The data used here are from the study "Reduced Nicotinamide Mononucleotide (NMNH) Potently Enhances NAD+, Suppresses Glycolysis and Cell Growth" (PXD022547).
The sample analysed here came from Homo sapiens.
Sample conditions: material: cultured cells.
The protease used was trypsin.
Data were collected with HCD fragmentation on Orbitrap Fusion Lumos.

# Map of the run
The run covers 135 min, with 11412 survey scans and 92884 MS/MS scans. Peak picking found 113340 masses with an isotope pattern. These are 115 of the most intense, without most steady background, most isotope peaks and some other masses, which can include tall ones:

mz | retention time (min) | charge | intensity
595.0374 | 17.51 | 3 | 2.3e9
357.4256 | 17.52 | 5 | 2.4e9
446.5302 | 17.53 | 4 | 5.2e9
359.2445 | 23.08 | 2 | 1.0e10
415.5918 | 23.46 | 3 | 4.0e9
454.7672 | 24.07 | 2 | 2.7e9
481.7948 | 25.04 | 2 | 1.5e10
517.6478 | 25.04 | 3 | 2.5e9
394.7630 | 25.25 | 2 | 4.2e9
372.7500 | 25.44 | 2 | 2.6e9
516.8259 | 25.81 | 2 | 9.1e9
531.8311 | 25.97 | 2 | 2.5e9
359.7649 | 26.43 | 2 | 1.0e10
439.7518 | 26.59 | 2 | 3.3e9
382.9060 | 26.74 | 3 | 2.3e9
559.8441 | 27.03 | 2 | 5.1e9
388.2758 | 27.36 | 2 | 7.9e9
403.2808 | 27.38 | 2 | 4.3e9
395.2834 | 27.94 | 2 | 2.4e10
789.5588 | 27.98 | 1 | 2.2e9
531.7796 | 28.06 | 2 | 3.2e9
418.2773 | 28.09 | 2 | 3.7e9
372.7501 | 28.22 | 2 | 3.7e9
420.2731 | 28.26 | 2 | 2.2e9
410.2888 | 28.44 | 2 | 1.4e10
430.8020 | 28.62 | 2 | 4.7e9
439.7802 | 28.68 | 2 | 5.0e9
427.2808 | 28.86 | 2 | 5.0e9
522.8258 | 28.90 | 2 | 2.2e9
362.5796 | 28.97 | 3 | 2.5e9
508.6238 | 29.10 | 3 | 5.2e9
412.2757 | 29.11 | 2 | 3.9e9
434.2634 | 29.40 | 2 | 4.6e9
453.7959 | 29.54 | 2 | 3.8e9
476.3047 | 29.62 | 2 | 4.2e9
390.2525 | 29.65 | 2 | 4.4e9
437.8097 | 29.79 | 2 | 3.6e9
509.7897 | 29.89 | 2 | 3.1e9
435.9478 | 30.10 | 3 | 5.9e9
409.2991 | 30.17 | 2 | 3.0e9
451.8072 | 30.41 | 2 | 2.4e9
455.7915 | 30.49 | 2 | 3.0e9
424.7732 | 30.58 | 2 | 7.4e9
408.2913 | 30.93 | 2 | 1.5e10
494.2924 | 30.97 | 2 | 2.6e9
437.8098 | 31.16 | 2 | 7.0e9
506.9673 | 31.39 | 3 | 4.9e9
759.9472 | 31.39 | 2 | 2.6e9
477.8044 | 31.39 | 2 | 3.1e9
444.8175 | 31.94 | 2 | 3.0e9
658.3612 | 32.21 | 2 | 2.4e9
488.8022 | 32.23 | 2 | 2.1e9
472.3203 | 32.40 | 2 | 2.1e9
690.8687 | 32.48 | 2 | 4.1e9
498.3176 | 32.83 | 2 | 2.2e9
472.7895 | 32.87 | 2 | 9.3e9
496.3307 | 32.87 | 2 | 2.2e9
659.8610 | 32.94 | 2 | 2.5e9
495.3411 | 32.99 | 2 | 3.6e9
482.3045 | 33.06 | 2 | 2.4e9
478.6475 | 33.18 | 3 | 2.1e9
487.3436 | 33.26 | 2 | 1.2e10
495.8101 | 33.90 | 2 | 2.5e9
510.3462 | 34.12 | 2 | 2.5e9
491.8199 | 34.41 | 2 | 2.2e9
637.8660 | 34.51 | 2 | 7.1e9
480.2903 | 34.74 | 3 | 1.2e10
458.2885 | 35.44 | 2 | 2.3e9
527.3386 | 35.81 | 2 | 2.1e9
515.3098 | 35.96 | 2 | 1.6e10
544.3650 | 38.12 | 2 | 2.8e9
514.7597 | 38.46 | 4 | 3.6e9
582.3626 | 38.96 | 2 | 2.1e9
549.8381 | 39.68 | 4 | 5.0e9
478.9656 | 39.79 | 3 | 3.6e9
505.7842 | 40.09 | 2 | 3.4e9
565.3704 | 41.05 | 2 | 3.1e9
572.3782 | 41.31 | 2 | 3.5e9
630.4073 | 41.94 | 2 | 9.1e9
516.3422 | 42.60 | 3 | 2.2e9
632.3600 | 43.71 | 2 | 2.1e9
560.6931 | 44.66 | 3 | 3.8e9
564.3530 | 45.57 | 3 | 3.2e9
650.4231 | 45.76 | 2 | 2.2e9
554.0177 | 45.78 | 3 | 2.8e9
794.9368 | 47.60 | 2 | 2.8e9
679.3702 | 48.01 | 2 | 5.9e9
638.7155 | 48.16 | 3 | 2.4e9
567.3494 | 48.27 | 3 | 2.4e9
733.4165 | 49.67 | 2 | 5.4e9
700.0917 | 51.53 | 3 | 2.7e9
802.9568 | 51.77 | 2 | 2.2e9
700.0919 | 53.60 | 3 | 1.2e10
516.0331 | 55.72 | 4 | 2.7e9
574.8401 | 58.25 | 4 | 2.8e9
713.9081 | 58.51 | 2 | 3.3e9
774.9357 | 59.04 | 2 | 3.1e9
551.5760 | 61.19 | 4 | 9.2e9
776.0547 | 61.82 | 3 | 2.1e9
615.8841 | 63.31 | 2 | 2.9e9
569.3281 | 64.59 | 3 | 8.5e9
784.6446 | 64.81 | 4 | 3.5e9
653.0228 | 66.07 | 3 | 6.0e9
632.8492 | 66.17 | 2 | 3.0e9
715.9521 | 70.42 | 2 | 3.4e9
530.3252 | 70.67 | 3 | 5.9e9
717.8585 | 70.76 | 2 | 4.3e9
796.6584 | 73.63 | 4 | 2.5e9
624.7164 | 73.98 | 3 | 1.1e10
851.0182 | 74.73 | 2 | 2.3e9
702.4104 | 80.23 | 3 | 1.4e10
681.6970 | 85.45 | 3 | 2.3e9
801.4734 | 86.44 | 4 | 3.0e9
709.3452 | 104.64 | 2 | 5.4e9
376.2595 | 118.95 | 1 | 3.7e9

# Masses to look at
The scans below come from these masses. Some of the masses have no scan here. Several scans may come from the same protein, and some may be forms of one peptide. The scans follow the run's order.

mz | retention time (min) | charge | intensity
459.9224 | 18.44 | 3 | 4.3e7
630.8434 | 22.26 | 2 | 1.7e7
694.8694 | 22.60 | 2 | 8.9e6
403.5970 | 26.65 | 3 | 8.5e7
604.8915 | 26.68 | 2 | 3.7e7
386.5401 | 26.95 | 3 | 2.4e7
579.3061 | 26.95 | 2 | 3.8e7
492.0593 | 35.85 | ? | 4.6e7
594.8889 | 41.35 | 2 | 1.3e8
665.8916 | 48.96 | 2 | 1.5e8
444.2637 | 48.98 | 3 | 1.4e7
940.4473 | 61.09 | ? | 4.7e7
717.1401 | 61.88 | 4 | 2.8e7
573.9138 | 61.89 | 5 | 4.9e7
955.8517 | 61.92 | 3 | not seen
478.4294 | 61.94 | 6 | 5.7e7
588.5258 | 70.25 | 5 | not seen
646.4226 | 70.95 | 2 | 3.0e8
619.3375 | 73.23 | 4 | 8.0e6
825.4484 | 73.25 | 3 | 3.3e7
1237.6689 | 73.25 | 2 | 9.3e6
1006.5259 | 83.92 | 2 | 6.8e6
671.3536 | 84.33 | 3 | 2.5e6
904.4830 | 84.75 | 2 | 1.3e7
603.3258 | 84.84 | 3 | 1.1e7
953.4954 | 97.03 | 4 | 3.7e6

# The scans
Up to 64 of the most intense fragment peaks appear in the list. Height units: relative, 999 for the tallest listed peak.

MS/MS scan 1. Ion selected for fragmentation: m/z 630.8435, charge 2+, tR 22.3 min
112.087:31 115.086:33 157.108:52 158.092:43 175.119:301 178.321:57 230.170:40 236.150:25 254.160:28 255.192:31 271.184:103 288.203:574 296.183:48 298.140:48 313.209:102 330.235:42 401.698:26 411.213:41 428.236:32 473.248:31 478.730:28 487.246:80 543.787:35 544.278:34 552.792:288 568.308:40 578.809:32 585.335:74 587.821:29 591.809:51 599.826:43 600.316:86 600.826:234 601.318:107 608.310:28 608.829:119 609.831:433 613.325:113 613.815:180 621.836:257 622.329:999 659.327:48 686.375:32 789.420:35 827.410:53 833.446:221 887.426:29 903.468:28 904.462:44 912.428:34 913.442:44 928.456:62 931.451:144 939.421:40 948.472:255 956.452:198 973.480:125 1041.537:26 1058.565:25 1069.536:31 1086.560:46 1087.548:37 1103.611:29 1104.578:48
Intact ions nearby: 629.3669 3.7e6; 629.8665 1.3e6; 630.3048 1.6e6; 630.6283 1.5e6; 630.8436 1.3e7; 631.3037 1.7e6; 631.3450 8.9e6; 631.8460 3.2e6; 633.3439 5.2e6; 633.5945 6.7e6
Top candidate: unassigned

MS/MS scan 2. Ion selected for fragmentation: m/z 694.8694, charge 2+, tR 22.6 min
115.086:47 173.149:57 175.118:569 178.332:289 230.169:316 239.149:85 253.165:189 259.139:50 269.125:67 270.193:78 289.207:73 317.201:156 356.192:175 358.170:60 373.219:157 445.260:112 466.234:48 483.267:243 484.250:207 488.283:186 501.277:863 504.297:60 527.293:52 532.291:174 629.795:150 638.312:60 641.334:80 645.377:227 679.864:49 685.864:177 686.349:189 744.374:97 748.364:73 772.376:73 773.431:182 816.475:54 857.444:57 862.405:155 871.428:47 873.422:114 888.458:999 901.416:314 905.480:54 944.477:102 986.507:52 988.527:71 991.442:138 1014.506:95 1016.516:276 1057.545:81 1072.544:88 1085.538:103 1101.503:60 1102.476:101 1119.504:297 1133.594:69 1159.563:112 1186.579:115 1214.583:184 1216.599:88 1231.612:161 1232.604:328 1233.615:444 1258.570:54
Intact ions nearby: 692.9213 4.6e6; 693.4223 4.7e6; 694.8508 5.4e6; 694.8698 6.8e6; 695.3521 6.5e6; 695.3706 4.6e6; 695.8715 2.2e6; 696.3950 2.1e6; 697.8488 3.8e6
Top candidate: (+229.16)-SQSLQDQPTR (prob. 0.99)
Annotated peaks: 175.118 y1 | 230.169 intact tag | 259.139 y2-17 | 289.207 a1 | 317.201 b1 | 356.192 y3-17 | 373.219 y3 | 445.260 b2 | 483.267 y4-18 | 484.250 y4-17 | 501.277 y4 | 504.297 a3 | 532.291 b3 | 645.377 b4 | 685.864 prec-18^2 | 686.349 prec-17^2 | 773.431 b5 | 857.444 y7 | 871.428 b6-17 | 888.458 b6 | 944.477 y8 | 988.527 a7 | 1016.516 b7 | 1072.544 y9

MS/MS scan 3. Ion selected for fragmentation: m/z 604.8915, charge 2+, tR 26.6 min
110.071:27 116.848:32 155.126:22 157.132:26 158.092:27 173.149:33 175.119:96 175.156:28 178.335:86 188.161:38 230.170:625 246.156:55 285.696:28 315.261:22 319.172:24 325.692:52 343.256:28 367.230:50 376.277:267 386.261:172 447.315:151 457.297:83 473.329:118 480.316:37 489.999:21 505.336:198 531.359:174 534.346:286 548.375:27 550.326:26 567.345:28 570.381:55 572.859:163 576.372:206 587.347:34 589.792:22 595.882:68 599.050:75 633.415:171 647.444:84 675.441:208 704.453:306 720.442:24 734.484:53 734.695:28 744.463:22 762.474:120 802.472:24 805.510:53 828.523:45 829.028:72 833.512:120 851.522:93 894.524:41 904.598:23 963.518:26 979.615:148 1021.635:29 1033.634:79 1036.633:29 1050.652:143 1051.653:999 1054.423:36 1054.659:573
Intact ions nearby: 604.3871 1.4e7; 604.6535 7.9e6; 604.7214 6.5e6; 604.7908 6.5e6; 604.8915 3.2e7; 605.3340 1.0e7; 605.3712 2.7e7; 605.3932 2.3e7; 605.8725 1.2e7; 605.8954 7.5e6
Top candidate: FK(+229.16)AVSAK(+229.16) (prob. 0.99)
Annotated peaks: 230.170 intact tag | 376.277 y1 | 447.315 y2 | 505.336 b2 | 531.359 y6^2 | 534.346 y3 | 548.375 a3 | 576.372 b3 | 633.415 y4 | 647.444 a4 | 675.441 b4 | 704.453 y5 | 744.463 b5-18 | 762.474 b5 | 805.510 a6 | 833.512 b6

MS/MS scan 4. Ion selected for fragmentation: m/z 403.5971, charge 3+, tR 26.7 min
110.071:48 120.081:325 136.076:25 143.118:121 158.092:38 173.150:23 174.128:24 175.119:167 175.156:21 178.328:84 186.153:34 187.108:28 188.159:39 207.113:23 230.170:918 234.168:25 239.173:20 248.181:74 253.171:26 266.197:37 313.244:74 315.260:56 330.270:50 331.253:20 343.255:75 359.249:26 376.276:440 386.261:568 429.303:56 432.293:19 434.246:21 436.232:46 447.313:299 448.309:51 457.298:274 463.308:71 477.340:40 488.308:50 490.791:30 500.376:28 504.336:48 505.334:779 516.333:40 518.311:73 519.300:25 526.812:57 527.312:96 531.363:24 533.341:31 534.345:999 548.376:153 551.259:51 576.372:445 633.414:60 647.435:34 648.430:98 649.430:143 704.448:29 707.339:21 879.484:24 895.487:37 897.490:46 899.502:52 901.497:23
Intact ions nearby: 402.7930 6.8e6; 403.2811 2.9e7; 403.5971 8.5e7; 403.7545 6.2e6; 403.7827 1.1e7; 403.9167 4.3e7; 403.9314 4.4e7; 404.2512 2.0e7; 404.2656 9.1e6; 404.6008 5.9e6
The same neutral mass as scan 3, at another charge and at about the same time. Recurring here: that scan's b2, b3, y1, y2, y3, y4, y5 and y6^2.
Top candidate: FK(+229.16)AVSAK(+229.16) (prob. 0.99)
Annotated peaks: 120.081 F immonium | 187.108 int VS | 230.170 intact tag | 253.171 b2^2 | 359.249 y1-17 | 376.276 y1 | 429.303 y2-18 | 447.313 y2 | 477.340 a2 | 488.308 b2-17 | 505.334 b2 | 516.333 y3-18 | 531.363 y6^2 | 534.345 y3 | 548.376 a3 | 576.372 b3 | 633.414 y4 | 704.448 y5

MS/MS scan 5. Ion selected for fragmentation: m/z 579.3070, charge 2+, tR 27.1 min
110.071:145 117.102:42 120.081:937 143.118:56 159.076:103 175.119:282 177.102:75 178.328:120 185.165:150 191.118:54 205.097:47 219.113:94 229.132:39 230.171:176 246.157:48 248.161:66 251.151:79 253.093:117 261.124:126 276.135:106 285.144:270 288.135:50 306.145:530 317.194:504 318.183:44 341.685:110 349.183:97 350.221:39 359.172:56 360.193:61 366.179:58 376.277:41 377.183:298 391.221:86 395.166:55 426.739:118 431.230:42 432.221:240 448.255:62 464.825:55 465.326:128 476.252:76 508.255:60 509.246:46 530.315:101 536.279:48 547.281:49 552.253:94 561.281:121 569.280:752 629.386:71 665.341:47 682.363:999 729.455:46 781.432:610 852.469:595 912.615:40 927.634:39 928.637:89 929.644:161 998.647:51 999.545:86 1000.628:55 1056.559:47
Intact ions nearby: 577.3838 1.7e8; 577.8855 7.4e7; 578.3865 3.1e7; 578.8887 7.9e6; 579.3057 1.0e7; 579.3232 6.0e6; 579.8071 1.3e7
Top candidate: TGFAVIHDAAR (prob. 0.99)
Annotated peaks: 110.071 H immonium | 120.081 F immonium | 159.076 b2 | 175.119 y1 | 177.102 int GF-28 | 191.118 int FA-28 | 205.097 int GF | 219.113 int FA | 229.132 y2-17 | 246.157 y2 | 251.151 int IH | 253.093 int HD | 276.135 y5-18^2 | 285.144 y5^2 | 288.135 b3-18 | 306.145 b3 | 317.194 y3 | 318.183 int FAV | 341.685 y6^2 | 350.221 int VIH | 359.172 b4-18 | 366.179 int IHD | 377.183 b4 | 391.221 y7^2 | 395.166 int HDAA | 426.739 y8^2 | 432.221 y4 | 448.255 a5 | 476.252 b5 | 552.253 y5-17 | 569.280 y5 | 665.341 y6-17 | 682.363 y6 | 781.432 y7 | 852.469 y8 | 999.545 y9 | 1056.559 y10

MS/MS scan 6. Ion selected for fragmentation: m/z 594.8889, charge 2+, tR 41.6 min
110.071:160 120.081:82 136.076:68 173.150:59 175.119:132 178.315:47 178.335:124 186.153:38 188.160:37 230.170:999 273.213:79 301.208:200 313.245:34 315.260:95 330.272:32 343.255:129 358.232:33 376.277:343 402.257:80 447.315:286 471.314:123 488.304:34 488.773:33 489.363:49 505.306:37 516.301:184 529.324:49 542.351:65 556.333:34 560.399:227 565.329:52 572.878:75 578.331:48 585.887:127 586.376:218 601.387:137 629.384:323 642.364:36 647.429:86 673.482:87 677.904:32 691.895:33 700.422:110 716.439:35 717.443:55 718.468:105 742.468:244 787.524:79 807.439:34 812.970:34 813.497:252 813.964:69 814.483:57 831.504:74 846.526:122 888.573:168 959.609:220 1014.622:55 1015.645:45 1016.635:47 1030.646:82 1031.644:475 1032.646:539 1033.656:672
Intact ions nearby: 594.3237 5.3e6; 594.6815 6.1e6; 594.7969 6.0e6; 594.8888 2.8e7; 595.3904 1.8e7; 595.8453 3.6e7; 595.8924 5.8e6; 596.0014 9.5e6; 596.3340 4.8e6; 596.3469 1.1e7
Top candidate: (+229.16)-ATNLIAK(+229.16) (prob. 0.99)
Annotated peaks: 230.170 intact tag | 273.213 a1 | 301.208 b1 | 376.277 y1 | 402.257 b2 | 447.315 y2 | 488.304 a3 | 516.301 b3 | 560.399 y3 | 585.887 prec-18^2 | 586.376 prec-17^2 | 601.387 a4 | 629.384 b4 | 673.482 y4 | 742.468 b5 | 787.524 y5 | 888.573 y6

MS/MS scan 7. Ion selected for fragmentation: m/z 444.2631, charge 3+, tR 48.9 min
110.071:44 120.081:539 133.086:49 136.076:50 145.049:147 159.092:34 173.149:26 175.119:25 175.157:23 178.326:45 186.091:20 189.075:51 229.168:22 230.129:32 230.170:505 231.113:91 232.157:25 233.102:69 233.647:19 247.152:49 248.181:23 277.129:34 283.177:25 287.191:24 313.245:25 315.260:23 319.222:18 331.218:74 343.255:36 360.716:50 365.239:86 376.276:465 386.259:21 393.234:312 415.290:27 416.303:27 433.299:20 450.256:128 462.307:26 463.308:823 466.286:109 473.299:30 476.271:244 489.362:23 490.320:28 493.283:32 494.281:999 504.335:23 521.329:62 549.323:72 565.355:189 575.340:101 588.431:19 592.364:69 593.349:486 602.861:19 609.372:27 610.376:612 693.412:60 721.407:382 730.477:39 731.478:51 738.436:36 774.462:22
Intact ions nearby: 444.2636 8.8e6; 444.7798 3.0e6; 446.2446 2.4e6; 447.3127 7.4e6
Top candidate: (+229.16)-YTVQFSK(+229.16) (prob. 0.98)
Annotated peaks: 120.081 F immonium | 136.076 Y immonium | 230.170 intact tag | 232.157 y2^2 | 360.716 y4-18^2 | 365.239 a1 | 376.276 y1 | 393.234 b1 | 463.308 y2 | 466.286 a2 | 476.271 b2-18 | 494.281 b2 | 565.355 a3 | 575.340 b3-18 | 592.364 y3-18 | 593.349 b3 | 610.376 y3 | 693.412 a4 | 721.407 b4 | 738.436 y4

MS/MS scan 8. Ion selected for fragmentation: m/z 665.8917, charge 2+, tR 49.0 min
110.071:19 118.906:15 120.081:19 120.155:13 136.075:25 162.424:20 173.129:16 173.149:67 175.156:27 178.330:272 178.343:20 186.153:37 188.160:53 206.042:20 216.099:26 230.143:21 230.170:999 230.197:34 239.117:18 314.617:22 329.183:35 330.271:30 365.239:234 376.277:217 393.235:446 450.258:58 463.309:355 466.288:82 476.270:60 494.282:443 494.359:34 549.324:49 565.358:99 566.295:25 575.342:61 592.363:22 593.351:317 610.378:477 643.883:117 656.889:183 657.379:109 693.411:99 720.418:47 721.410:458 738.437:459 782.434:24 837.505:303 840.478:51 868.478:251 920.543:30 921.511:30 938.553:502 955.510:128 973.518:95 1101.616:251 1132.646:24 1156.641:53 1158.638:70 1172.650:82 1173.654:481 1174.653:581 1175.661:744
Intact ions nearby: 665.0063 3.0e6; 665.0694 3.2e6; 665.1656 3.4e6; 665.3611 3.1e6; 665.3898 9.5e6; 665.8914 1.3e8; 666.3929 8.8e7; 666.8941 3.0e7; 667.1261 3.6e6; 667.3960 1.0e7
The same neutral mass as scan 7, at another charge and at about the same time. The peaks in common include scan 7's b1, b2, b3, b4, y1, y2, y3 and y4.
Top candidate: (+229.16)-YTVQFSK(+229.16) (prob. 0.99)
Annotated peaks: 120.081 F immonium | 136.075 Y immonium | 230.170 intact tag | 329.183 int TVQ | 365.239 a1 | 376.277 y1 | 393.235 b1 | 463.309 y2 | 466.288 a2 | 476.270 b2-18 | 494.282 b2 | 565.358 a3 | 575.342 b3-18 | 592.363 y3-18 | 593.351 b3 | 610.378 y3 | 656.889 prec-18^2 | 657.379 prec-17^2 | 693.411 a4 | 721.410 b4 | 738.437 y4 | 837.505 y5 | 840.478 a5 | 868.478 b5 | 920.543 y6-18 | 938.553 y6 | 955.510 b6

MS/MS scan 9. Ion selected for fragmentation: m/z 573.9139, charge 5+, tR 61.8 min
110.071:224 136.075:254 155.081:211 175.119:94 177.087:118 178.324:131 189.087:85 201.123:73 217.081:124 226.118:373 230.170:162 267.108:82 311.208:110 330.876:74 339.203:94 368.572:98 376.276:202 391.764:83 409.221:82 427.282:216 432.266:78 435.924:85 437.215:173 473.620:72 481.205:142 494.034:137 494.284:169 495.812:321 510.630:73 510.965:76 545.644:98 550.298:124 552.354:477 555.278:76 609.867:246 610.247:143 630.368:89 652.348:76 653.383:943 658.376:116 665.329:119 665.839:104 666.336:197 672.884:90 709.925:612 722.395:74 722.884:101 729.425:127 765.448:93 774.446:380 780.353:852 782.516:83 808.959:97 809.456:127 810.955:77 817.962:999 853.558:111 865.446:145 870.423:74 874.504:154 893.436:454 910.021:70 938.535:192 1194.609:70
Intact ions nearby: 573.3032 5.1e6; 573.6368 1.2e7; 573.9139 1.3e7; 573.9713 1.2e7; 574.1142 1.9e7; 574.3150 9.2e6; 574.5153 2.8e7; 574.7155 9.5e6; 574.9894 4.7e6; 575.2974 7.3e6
Top candidate: AVEHLDDLPGALSELSDLHAHK(+229.16)LR (prob. 0.99)
Annotated peaks: 110.071 H immonium | 155.081 int PG | 175.119 y1 | 189.087 int SE-28 | 201.123 int LS | 217.081 int SE | 226.118 int PGA | 230.170 intact tag | 267.108 int EH | 330.876 y6^3 | 339.203 int LPGA | 368.572 y7^3 | 391.764 y4^2 | 409.221 a4 | 427.282 y5^2 | 435.924 y9^3 | 437.215 b4 | 473.620 y10^3 | 481.205 int HLDD | 495.812 y6^2 | 545.644 y12^3 | 550.298 b5 | 552.354 y7^2 | 555.278 int PGALSE | 609.867 y8^2 | 653.383 y9^2 | 658.376 y16^3 | 665.329 b6 | 709.925 y10^2 | 765.448 y11-18^2 | 774.446 y11^2 | 780.353 b7 | 782.516 y4 | 808.959 y12-18^2 | 809.456 y12-17^2 | 817.962 y12^2 | 853.558 y5 | 865.446 a8 | 874.504 y13^2 | 893.436 b8 | 910.021 y14^2 | 938.535 y15^2

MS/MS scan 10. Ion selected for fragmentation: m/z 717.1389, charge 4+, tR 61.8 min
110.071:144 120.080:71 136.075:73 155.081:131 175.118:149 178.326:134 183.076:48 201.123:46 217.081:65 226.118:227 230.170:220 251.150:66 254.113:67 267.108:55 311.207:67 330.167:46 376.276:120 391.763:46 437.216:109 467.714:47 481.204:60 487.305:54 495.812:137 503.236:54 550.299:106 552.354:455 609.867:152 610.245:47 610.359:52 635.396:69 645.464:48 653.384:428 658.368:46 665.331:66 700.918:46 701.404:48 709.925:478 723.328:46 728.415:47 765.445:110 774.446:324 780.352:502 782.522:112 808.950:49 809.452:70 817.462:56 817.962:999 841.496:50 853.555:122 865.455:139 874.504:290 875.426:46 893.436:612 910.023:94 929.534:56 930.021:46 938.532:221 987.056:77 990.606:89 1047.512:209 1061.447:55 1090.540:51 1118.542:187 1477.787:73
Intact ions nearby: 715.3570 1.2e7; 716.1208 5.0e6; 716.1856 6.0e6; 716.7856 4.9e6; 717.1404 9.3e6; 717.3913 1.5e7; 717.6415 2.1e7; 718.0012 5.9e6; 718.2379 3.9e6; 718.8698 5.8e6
The same neutral mass as scan 9, at another charge and at about the same time. The peaks in common include scan 9's y8^2, y9^2, y10^2, y11^2, y12^2, y13^2, y14^2 and y15^2.
Top candidate: AVEHLDDLPGALSELSDLHAHK(+229.16)LR (prob. 0.99)
Annotated peaks: 110.071 H immonium | 155.081 int PG | 175.118 y1 | 201.123 int LS | 217.081 int SE | 226.118 int PGA | 230.170 intact tag | 251.150 int HL | 267.108 int EH | 330.167 int LSE | 391.763 y4^2 | 437.216 b4 | 481.204 int HLDD | 495.812 y6^2 | 550.299 b5 | 552.354 y7^2 | 609.867 y8^2 | 645.464 y3 | 653.384 y9^2 | 665.331 b6 | 700.918 y10-18^2 | 709.925 y10^2 | 765.445 y11-18^2 | 774.446 y11^2 | 780.352 b7 | 782.522 y4 | 808.950 y12-18^2 | 809.452 y12-17^2 | 817.962 y12^2 | 853.555 y5 | 874.504 y13^2 | 875.426 b8-18 | 893.436 b8 | 910.023 y14^2 | 929.534 y15-18^2 | 930.021 y15-17^2 | 938.532 y15^2 | 987.056 y16^2 | 990.606 y6 | 1047.512 b10 | 1118.542 b11

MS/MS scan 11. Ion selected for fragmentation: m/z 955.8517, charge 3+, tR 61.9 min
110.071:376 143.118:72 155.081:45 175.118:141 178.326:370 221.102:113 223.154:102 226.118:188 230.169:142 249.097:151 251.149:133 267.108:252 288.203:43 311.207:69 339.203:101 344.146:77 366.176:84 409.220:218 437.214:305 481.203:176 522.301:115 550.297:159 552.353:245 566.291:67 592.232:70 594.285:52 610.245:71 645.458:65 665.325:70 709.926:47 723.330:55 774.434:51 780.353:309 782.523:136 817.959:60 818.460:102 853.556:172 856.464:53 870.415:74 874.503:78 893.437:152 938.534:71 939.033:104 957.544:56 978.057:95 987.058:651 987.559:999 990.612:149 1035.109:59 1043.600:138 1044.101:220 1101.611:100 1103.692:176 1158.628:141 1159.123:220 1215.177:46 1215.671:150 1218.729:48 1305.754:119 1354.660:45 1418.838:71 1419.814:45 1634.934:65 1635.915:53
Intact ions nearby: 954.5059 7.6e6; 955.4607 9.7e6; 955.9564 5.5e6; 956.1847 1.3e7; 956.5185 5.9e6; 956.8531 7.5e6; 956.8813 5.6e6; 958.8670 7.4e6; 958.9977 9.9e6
The same neutral mass as scan 9, at another charge and at about the same time. Shared peaks include that scan's y1, y4, y5, y7^2, y10^2, y12^2, y13^2 and y15^2.
Top candidate: AVEHLDDLPGALSELSDLHAHK(+229.16)LR (prob. 0.99)
Annotated peaks: 110.071 H immonium | 143.118 a2 | 155.081 int PG | 175.118 y1 | 223.154 int HL-28 | 226.118 int PGA | 230.169 intact tag | 249.097 int EH-18 | 251.149 int HL | 267.108 int EH | 288.203 y2 | 339.203 int LPGA | 344.146 int LDD | 366.176 int VEH | 409.220 a4 | 437.214 b4 | 481.203 int HLDD | 522.301 a5 | 550.297 b5 | 552.353 y7^2 | 645.458 y3 | 665.325 b6 | 709.926 y10^2 | 780.353 b7 | 782.523 y4 | 817.959 y12^2 | 818.460 y12^2 iso1 | 853.556 y5 | 874.503 y13^2 | 893.437 b8 | 938.534 y15^2 | 939.033 y15^2 iso1 | 978.057 y16-18^2 | 987.058 y16^2 | 987.559 y16^2 iso1 | 990.612 y6 | 1043.600 y17^2 | 1044.101 y17^2 iso1 | 1103.692 y7 | 1158.628 y19^2 | 1159.123 y19^2 iso1 | 1215.177 y20^2 | 1218.729 y8 | 1305.754 y9 | 1418.838 y10 | 1634.934 y12

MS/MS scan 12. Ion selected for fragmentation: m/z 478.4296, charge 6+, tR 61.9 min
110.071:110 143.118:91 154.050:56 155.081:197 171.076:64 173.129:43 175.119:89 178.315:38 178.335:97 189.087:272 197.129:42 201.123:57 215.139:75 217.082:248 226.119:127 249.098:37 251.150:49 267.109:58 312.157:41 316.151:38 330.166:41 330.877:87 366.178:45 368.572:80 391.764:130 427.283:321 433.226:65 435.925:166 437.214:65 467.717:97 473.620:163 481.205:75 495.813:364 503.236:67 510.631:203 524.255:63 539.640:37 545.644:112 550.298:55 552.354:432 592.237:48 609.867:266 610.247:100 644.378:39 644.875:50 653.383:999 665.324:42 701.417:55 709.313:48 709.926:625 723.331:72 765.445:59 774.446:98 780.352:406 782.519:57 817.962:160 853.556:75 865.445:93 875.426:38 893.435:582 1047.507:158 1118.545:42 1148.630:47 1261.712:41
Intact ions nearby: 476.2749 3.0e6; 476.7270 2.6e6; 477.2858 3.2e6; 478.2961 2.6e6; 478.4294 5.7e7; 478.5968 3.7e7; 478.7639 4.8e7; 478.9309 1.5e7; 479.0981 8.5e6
Same neutral mass as scan 11, at another charge and at about the same time. Recurring here: that scan's b7, b8, y1, y4, y5, y7^2, y10^2 and y12^2.
Top candidate: AVEHLDDLPGALSELSDLHAHK(+229.16)LR (prob. 0.99)
Annotated peaks: 110.071 H immonium | 143.118 a2 | 155.081 int PG | 173.129 int LS-28 | 175.119 y1 | 189.087 int SE-28 | 201.123 int LS | 217.082 int SE | 226.119 int PGA | 249.098 int EH-18 | 251.150 int HL | 267.109 int EH | 312.157 int LSE-18 | 316.151 int LSD | 330.166 int LSE | 330.877 y6^3 | 366.178 int VEH | 368.572 y7^3 | 391.764 y4^2 | 427.283 y5^2 | 435.925 y9^3 | 437.214 b4 | 473.620 y10^3 | 481.205 int HLDD | 495.813 y6^2 | 524.255 b10^2 | 545.644 y12^3 | 550.298 b5 | 552.354 y7^2 | 609.867 y8^2 | 644.378 y9-18^2 | 644.875 y9-17^2 | 653.383 y9^2 | 665.324 b6 | 701.417 y10-17^2 | 709.926 y10^2 | 765.445 y11-18^2 | 774.446 y11^2 | 780.352 b7 | 782.519 y4 | 817.962 y12^2 | 853.556 y5 | 865.445 a8 | 875.426 b8-18 | 893.435 b8 | 1047.507 b10 | 1118.545 b11

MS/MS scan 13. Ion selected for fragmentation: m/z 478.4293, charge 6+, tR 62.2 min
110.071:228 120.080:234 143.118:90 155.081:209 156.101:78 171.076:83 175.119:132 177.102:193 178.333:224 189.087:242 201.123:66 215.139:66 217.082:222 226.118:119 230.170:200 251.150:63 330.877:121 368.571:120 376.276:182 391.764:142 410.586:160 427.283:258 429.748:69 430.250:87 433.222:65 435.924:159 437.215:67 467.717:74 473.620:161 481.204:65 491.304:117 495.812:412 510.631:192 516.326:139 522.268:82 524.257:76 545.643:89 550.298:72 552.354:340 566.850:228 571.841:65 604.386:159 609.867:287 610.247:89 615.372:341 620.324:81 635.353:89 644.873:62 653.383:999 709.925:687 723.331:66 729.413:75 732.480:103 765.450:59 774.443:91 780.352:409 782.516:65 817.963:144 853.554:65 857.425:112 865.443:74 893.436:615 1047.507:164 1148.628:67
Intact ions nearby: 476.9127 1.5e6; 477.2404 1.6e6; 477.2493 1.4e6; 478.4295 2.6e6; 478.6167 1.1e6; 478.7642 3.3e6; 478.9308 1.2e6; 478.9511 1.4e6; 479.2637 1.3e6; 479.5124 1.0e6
Same neutral mass as scan 9, in a different charge state and at about the same time. The peaks in common include that scan's y8^2, y9^2, y9^3, y10^2, y10^3, y11^2, y12^2 and y12^3.
Top candidate: AVEHLDDLPGALSELSDLHAHK(+229.16)LR (prob. 0.99)
Annotated peaks: 110.071 H immonium | 143.118 a2 | 155.081 int PG | 175.119 y1 | 189.087 int SE-28 | 201.123 int LS | 217.082 int SE | 226.118 int PGA | 230.170 intact tag | 251.150 int HL | 330.877 y6^3 | 368.571 y7^3 | 391.764 y4^2 | 427.283 y5^2 | 435.924 y9^3 | 437.215 b4 | 473.620 y10^3 | 481.204 int HLDD | 495.812 y6^2 | 524.257 b10^2 | 545.643 y12^3 | 550.298 b5 | 552.354 y7^2 | 609.867 y8^2 | 644.873 y9-17^2 | 653.383 y9^2 | 709.925 y10^2 | 774.443 y11^2 | 780.352 b7 | 782.516 y4 | 817.963 y12^2 | 853.554 y5 | 865.443 a8 | 893.436 b8 | 1047.507 b10

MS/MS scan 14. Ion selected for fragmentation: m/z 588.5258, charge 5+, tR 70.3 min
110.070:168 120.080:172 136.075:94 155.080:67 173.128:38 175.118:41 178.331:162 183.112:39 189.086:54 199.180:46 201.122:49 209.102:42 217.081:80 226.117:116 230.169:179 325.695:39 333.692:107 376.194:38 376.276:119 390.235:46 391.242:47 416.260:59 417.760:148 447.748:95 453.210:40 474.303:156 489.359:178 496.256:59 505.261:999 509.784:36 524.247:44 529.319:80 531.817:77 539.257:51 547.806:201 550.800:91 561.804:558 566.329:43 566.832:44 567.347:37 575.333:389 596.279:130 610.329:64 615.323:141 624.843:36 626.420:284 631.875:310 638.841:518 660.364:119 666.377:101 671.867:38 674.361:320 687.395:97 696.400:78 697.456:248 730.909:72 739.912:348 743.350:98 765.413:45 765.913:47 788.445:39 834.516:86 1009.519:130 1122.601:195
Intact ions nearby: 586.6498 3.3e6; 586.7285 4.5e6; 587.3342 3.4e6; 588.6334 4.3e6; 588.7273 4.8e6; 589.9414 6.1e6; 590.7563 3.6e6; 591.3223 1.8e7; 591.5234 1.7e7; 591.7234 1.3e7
Top candidate: (+229.16)-AVEHLDDLPGALSELSDLHAHK(+229.16)L (prob. 0.99)
Annotated peaks: 110.070 H immonium | 155.080 int PG | 173.128 int LS-28 | 183.112 int LS-18 | 189.086 int SE-28 | 201.122 int LS | 209.102 int HA | 217.081 int SE | 226.117 int PGA | 230.169 intact tag | 333.692 b4^2 | 390.235 b5^2 | 417.760 y5^2 | 447.748 b6^2 | 453.210 int SDLH | 474.303 y6^2 | 489.359 y2 | 496.256 b7-18^2 | 505.261 b7^2 | 529.319 b3 | 531.817 y7^2 | 561.804 b8^2 | 566.329 y8-18^2 | 566.832 y8-18^2 iso1 | 575.333 y8^2 | 610.329 b9^2 | 626.420 y3 | 631.875 y9^2 | 638.841 b10^2 | 666.377 b4 | 674.361 b11^2 | 687.395 y10-18^2 | 696.400 y10^2 | 697.456 y4 | 739.912 y11^2 | 765.413 b13-18^2 | 765.913 b13-18^2 iso1 | 834.516 y5 | 1009.519 b7 | 1122.601 b8

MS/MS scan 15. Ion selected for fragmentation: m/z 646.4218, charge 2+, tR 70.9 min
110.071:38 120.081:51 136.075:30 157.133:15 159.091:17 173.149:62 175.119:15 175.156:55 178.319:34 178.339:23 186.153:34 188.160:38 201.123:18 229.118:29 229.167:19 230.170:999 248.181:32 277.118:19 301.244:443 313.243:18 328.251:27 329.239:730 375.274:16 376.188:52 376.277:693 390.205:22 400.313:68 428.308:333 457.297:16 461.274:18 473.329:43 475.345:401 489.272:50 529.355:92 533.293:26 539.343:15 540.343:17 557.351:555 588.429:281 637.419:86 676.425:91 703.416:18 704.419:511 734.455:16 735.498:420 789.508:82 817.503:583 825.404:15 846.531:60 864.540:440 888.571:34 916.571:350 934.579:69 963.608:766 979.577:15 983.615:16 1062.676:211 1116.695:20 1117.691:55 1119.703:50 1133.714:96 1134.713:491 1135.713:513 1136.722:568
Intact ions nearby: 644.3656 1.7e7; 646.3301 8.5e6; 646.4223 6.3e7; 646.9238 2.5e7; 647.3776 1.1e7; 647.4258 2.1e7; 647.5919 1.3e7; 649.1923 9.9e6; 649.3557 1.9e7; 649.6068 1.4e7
Top candidate: (+229.16)-VVEFLVK(+229.16) (prob. 0.99)
Annotated peaks: 120.081 F immonium | 201.123 int VE-28 | 229.118 int VE | 230.170 intact tag | 277.118 int EF | 301.244 a1 | 329.239 b1 | 376.188 int VEF | 376.277 y1 | 390.205 int EFL | 400.313 a2 | 428.308 b2 | 475.345 y2 | 489.272 int VEFL | 529.355 a3 | 539.343 b3-18 | 557.351 b3 | 588.429 y3 | 637.419 prec-18^2 | 676.425 a4 | 704.419 b4 | 735.498 y4 | 789.508 a5 | 817.503 b5 | 846.531 y5-18 | 864.540 y5 | 916.571 b6 | 963.608 y6

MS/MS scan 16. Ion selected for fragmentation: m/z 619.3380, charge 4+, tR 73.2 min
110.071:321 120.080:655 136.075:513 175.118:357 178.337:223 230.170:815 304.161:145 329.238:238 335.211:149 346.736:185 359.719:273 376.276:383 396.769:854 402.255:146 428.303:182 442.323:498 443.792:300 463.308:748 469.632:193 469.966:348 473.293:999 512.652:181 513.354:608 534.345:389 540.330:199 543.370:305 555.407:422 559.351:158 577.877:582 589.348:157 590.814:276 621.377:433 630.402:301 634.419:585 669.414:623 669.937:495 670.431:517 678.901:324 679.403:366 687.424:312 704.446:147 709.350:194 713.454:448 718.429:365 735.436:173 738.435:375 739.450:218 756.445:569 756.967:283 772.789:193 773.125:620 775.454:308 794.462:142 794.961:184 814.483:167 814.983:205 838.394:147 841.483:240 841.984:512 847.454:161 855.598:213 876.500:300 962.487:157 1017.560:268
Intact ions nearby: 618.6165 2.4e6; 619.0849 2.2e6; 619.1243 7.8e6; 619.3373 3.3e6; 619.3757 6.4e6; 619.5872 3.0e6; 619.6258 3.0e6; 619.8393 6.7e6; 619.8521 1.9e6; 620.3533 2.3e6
Top candidate: (+229.16)-ATAPVSFNYYGVVTGPSASK(+229.16) (prob. 0.99)
Annotated peaks: 120.080 F immonium | 136.075 Y immonium | 230.170 intact tag | 359.719 y5^2 | 376.276 y1 | 402.255 b2 | 463.308 y2 | 473.293 b3 | 534.345 y3 | 621.377 y4 | 669.414 b5 | 718.429 y5 | 738.435 b6-18 | 756.445 b6 | 775.454 y6 | 876.500 y7 | 1017.560 b8

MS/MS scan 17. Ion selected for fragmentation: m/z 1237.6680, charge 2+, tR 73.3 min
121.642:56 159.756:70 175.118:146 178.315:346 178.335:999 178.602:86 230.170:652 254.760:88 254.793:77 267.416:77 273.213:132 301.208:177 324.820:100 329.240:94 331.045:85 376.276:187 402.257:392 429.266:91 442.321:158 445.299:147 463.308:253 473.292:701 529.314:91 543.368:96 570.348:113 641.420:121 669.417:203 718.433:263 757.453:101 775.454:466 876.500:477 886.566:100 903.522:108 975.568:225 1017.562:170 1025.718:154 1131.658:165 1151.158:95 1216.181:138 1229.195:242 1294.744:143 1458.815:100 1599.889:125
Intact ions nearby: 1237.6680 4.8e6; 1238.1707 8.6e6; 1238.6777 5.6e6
The same neutral mass as scan 16, at another charge and at about the same time. The peaks in common include scan 16's b3, b5, b8, y1, y2, y5, y6 and y7.
Top candidate: (+229.16)-ATAPVSFNYYGVVTGPSASK(+229.16) (prob. 0.99)
Annotated peaks: 230.170 intact tag | 273.213 a1 | 301.208 b1 | 376.276 y1 | 402.257 b2 | 445.299 a3 | 463.308 y2 | 473.292 b3 | 570.348 b4 | 641.420 a5 | 669.417 b5 | 718.433 y5 | 757.453 y6-18 | 775.454 y6 | 876.500 y7 | 903.522 b7 | 975.568 y8 | 1017.562 b8 | 1131.658 y10

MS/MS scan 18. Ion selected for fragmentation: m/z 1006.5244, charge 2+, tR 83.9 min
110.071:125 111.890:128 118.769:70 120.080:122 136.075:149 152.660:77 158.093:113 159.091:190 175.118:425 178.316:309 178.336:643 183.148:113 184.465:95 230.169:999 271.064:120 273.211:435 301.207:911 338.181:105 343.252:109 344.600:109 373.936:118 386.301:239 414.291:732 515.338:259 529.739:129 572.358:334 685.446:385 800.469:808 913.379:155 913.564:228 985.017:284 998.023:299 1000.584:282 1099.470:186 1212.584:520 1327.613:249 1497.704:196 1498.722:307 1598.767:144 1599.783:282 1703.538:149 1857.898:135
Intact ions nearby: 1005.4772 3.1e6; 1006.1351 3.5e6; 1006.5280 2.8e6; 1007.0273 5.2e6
Top candidate: (+229.16)-ALTGIDLSVC(+57.02)TQWYR (prob. 0.99)
Annotated peaks: 136.075 Y immonium | 158.093 y1-17 | 159.091 W immonium | 175.118 y1 | 230.169 intact tag | 273.211 a1 | 301.207 b1 | 338.181 y2 | 386.301 a2 | 414.291 b2 | 515.338 b3 | 572.358 b4 | 685.446 b5 | 800.469 b6 | 913.564 b7 | 998.023 prec-17^2 | 1000.584 b8 | 1212.584 y9 | 1327.613 y10 | 1497.704 y12 | 1598.767 y13

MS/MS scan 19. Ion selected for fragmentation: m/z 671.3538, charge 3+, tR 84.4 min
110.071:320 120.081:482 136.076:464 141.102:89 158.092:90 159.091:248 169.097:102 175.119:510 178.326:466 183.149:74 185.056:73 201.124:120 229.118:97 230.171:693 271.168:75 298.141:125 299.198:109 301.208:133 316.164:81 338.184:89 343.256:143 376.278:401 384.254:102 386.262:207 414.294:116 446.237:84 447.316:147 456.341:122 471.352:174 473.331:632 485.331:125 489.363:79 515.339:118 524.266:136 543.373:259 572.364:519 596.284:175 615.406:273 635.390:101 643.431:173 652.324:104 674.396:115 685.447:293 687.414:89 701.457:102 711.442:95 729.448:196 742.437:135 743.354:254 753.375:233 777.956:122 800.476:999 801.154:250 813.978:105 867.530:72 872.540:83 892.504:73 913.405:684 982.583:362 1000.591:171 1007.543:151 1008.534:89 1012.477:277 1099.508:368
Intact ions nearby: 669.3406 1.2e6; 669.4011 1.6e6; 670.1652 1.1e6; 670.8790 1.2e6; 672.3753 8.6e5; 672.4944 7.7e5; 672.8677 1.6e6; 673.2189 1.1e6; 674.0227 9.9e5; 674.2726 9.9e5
The same neutral mass as scan 18, at another charge. The peaks in common include scan 18's b2, b3, b4, b5, b6, b8, y1 and y2.
Top candidate: (+229.16)-ALTGIDLSVC(+57.02)TQWYR (prob. 0.99)
Annotated peaks: 136.076 Y immonium | 158.092 y1-17 | 159.091 W immonium | 175.119 y1 | 201.124 int LS | 229.118 int ID | 230.171 intact tag | 301.208 b1 | 338.184 y2 | 414.294 b2 | 515.339 b3 | 524.266 y3 | 572.364 b4 | 652.324 y4 | 685.447 b5 | 753.375 y5 | 800.476 b6 | 913.405 y6 | 982.583 b8-18 | 1000.591 b8 | 1012.477 y7 | 1099.508 y8

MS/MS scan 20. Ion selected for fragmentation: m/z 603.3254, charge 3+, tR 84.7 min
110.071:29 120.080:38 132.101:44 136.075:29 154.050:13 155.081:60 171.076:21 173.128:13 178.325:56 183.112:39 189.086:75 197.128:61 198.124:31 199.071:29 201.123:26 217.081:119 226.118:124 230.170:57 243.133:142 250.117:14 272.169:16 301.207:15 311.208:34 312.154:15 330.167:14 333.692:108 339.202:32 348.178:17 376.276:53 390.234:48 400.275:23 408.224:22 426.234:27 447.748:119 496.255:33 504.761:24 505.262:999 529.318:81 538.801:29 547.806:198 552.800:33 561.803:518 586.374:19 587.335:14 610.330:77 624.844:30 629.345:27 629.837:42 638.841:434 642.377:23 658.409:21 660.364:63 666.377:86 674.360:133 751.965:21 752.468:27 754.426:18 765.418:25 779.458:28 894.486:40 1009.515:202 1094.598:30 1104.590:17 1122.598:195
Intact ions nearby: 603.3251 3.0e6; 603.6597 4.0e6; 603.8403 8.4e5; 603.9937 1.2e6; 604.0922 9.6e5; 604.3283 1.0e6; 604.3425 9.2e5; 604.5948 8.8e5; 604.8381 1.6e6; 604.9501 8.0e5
Against scan 14, the neutral mass is about 1130.64 Da lighter. Recurring here: that scan's b6^2, b7, b7^2, b8, b8^2, b9^2, b10^2 and b11^2.
Top candidate: (+229.16)-AVEHLDDLPGALSEL (prob. 0.99)
Annotated peaks: 110.071 H immonium | 132.101 y1 | 155.081 int PG | 173.128 int LS-28 | 183.112 int LS-18 | 189.086 int SE-28 | 199.071 int SE-18 | 201.123 int LS | 217.081 int SE | 226.118 int PGA | 230.170 intact tag | 243.133 y2-18 | 301.207 b1 | 330.167 y3-18 | 333.692 b4^2 | 339.202 int LPGA | 348.178 y3 | 390.234 b5^2 | 400.275 b2 | 426.234 int PGALS | 447.748 b6^2 | 496.255 b7-18^2 | 505.262 b7^2 | 529.318 b3 | 552.800 b8-18^2 | 561.803 b8^2 | 610.330 b9^2 | 629.837 b10-18^2 | 638.841 b10^2 | 666.377 b4 | 674.360 b11^2 | 765.418 b13-18^2 | 779.458 b5 | 894.486 b6 | 1009.515 b7 | 1094.598 a8 | 1104.590 b8-18 | 1122.598 b8

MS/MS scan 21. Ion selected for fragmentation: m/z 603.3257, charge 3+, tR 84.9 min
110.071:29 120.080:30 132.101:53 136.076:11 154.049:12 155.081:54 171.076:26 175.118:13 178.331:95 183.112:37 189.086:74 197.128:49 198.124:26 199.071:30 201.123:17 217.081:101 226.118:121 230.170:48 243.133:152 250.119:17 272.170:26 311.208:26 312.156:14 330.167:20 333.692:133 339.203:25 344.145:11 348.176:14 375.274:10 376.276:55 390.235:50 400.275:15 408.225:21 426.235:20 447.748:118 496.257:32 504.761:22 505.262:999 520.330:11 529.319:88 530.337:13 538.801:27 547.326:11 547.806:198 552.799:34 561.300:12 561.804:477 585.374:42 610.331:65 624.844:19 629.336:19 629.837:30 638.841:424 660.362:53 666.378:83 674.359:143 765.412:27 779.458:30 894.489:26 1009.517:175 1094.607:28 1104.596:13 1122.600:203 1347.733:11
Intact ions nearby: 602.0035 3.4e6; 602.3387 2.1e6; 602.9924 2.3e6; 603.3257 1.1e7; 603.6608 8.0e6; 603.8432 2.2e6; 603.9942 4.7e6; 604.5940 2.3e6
Same precursor as scan 20 and at about the same time. The peaks in common include scan 20's b7^2, b8, b8^2, b9^2, b10^2, b11^2, y1 and y3.
Top candidate: (+229.16)-AVEHLDDLPGALSEL (prob. 0.99)
Annotated peaks: 110.071 H immonium | 132.101 y1 | 155.081 int PG | 183.112 int LS-18 | 189.086 int SE-28 | 199.071 int SE-18 | 201.123 int LS | 217.081 int SE | 226.118 int PGA | 230.170 intact tag | 243.133 y2-18 | 330.167 y3-18 | 333.692 b4^2 | 339.203 int LPGA | 344.145 int LDD | 348.176 y3 | 390.235 b5^2 | 400.275 b2 | 426.235 int PGALS | 447.748 b6^2 | 496.257 b7-18^2 | 505.262 b7^2 | 529.319 b3 | 552.799 b8-18^2 | 561.804 b8^2 | 610.331 b9^2 | 629.837 b10-18^2 | 638.841 b10^2 | 666.378 b4 | 674.359 b11^2 | 765.412 b13-18^2 | 779.458 b5 | 894.489 b6 | 1009.517 b7 | 1094.607 a8 | 1104.596 b8-18 | 1122.600 b8

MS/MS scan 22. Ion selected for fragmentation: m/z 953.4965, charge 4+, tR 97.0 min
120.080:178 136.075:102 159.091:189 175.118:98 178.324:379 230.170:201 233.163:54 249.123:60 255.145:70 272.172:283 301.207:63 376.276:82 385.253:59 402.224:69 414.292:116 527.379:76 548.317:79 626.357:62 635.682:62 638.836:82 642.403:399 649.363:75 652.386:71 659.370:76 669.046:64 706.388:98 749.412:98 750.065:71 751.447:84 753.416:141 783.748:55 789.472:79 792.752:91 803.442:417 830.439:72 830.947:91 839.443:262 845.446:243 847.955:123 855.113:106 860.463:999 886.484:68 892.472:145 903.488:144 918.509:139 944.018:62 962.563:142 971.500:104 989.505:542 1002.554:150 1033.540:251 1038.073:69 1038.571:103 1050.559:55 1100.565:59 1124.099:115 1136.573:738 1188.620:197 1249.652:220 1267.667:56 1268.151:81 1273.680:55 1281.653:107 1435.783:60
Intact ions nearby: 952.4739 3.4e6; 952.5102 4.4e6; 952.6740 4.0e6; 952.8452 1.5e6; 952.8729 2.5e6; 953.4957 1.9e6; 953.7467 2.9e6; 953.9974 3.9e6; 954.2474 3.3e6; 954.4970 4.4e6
Top candidate: ALLDFEDK(+229.16)DGDK(+229.16)VVAGDEWLFEGPGTYIPR (prob. 0.99)
Annotated peaks: 120.080 F immonium | 136.075 Y immonium | 159.091 W immonium | 175.118 y1 | 230.170 intact tag | 255.145 y2-17 | 272.172 y2 | 385.253 y3 | 402.224 y7^2 | 548.317 y4 | 635.682 b13^3 | 638.836 b9^2 | 649.363 y5 | 706.388 y6 | 792.752 b18^3 | 803.442 y7 | 860.463 y8 | 892.472 b20^3 | 903.488 b12^2 | 944.018 b13-18^2 | 971.500 y9-18 | 989.505 y9 | 1002.554 b14^2 | 1038.073 b15^2 | 1038.571 b15^2 iso1 | 1124.099 b17^2 | 1136.573 y10 | 1188.620 b18^2 | 1249.652 y11 | 1268.151 y21^2 | 1281.653 b19^2

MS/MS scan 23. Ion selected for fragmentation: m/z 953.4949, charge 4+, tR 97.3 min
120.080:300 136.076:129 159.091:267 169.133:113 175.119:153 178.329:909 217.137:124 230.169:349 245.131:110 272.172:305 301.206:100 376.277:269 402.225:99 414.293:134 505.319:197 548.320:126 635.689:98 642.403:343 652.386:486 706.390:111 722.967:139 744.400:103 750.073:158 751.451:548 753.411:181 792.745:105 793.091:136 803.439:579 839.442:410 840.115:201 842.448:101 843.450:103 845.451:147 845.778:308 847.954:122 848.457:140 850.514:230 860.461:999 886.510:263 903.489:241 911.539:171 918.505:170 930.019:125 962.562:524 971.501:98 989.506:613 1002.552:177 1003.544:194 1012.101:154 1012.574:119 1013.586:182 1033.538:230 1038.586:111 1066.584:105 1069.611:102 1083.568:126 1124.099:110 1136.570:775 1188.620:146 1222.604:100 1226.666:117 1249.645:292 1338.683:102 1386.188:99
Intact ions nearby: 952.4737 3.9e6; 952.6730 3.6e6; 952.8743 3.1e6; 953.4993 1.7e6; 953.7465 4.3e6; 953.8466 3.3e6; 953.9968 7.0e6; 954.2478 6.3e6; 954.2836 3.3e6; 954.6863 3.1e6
Same precursor as scan 22 and at about the same time. Shared peaks include that scan's y4, y6, y7, y7^2, y8, y9, y10 and y11.
Top candidate: ALLDFEDK(+229.16)DGDK(+229.16)VVAGDEWLFEGPGTYIPR (prob. 0.99)
Annotated peaks: 120.080 F immonium | 136.076 Y immonium | 159.091 W immonium | 175.119 y1 | 230.169 intact tag | 272.172 y2 | 402.225 y7^2 | 548.320 y4 | 635.689 b13^3 | 706.390 y6 | 792.745 b18^3 | 803.439 y7 | 842.448 y8-18 | 843.450 y8-18 iso1 | 845.778 y21^3 | 860.461 y8 | 903.489 b12^2 | 971.501 y9-18 | 989.506 y9 | 1002.552 b14^2 | 1066.584 b16^2 | 1124.099 b17^2 | 1136.570 y10 | 1188.620 b18^2 | 1249.645 y11

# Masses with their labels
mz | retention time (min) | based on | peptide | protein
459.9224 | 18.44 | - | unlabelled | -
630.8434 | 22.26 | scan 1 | unlabelled | -
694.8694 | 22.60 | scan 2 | (+229.16)-SQSLQDQPTR | MINK1
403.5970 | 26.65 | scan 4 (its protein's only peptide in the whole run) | FK(+229.16)AVSAK(+229.16) | OTUB1 (rests on one peptide)
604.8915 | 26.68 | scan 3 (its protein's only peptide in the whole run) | FK(+229.16)AVSAK(+229.16) | OTUB1 (rests on one peptide)
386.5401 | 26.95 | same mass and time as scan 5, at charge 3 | TGFAVIHDAAR | CDKN2C
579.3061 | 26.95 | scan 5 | TGFAVIHDAAR | CDKN2C
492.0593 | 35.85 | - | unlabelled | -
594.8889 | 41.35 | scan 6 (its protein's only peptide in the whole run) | (+229.16)-ATNLIAK(+229.16) | PRORP (rests on one peptide)
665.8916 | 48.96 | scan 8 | (+229.16)-YTVQFSK(+229.16) | CCAR1
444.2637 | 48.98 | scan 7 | (+229.16)-YTVQFSK(+229.16) | CCAR1
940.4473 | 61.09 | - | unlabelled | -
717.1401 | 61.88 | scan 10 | AVEHLDDLPGALSELSDLHAHK(+229.16)LR | HBA of Bos taurus (or a close relative), a contaminant
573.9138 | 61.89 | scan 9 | AVEHLDDLPGALSELSDLHAHK(+229.16)LR | HBA of Bos taurus (or a close relative), a contaminant
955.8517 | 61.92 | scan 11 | AVEHLDDLPGALSELSDLHAHK(+229.16)LR | HBA of Bos taurus (or a close relative), a contaminant
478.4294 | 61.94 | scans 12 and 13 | AVEHLDDLPGALSELSDLHAHK(+229.16)LR | HBA of Bos taurus (or a close relative), a contaminant
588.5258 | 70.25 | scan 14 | (+229.16)-AVEHLDDLPGALSELSDLHAHK(+229.16)L | HBA of Bos taurus (or a close relative), a contaminant
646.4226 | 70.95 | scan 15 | (+229.16)-VVEFLVK(+229.16) | CDKN2C
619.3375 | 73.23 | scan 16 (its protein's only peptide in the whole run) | (+229.16)-ATAPVSFNYYGVVTGPSASK(+229.16) | BROX (rests on one peptide)
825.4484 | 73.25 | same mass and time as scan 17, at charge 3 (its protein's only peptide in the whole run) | (+229.16)-ATAPVSFNYYGVVTGPSASK(+229.16) | BROX (rests on one peptide)
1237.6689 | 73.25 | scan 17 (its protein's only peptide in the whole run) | (+229.16)-ATAPVSFNYYGVVTGPSASK(+229.16) | BROX (rests on one peptide)
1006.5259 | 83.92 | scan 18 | (+229.16)-ALTGIDLSVC(+57.02)TQWYR | CCAR1
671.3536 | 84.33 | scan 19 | (+229.16)-ALTGIDLSVC(+57.02)TQWYR | CCAR1
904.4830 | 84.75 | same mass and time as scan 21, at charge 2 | (+229.16)-AVEHLDDLPGALSEL | HBA of Bos taurus (or a close relative), a contaminant
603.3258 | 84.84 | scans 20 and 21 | (+229.16)-AVEHLDDLPGALSEL | HBA of Bos taurus (or a close relative), a contaminant
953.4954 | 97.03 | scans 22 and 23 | ALLDFEDK(+229.16)DGDK(+229.16)VVAGDEWLFEGPGTYIPR | MVP

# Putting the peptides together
- Scans 5 and 15: 2 peptides of Cyclin-dependent kinase 4 inhibitor C (CDKN2C, P42773). These scans cover residues 69-79 and 118-124 of its 168 residues.
- Scans 7, 8, 18 and 19: 2 peptides of Cell division cycle and apoptosis regulator protein 1 (CCAR1, Q8IX12). These scans cover residues 362-368 and 530-544 of its 1150 residues.
- Scans 9, 10, 11, 12, 13, 14, 20 and 21: 3 peptides of Hemoglobin subunit alpha (HBA, P01966, Bos taurus), a common contaminant. These scans cover residues 70-93 of its 142 residues.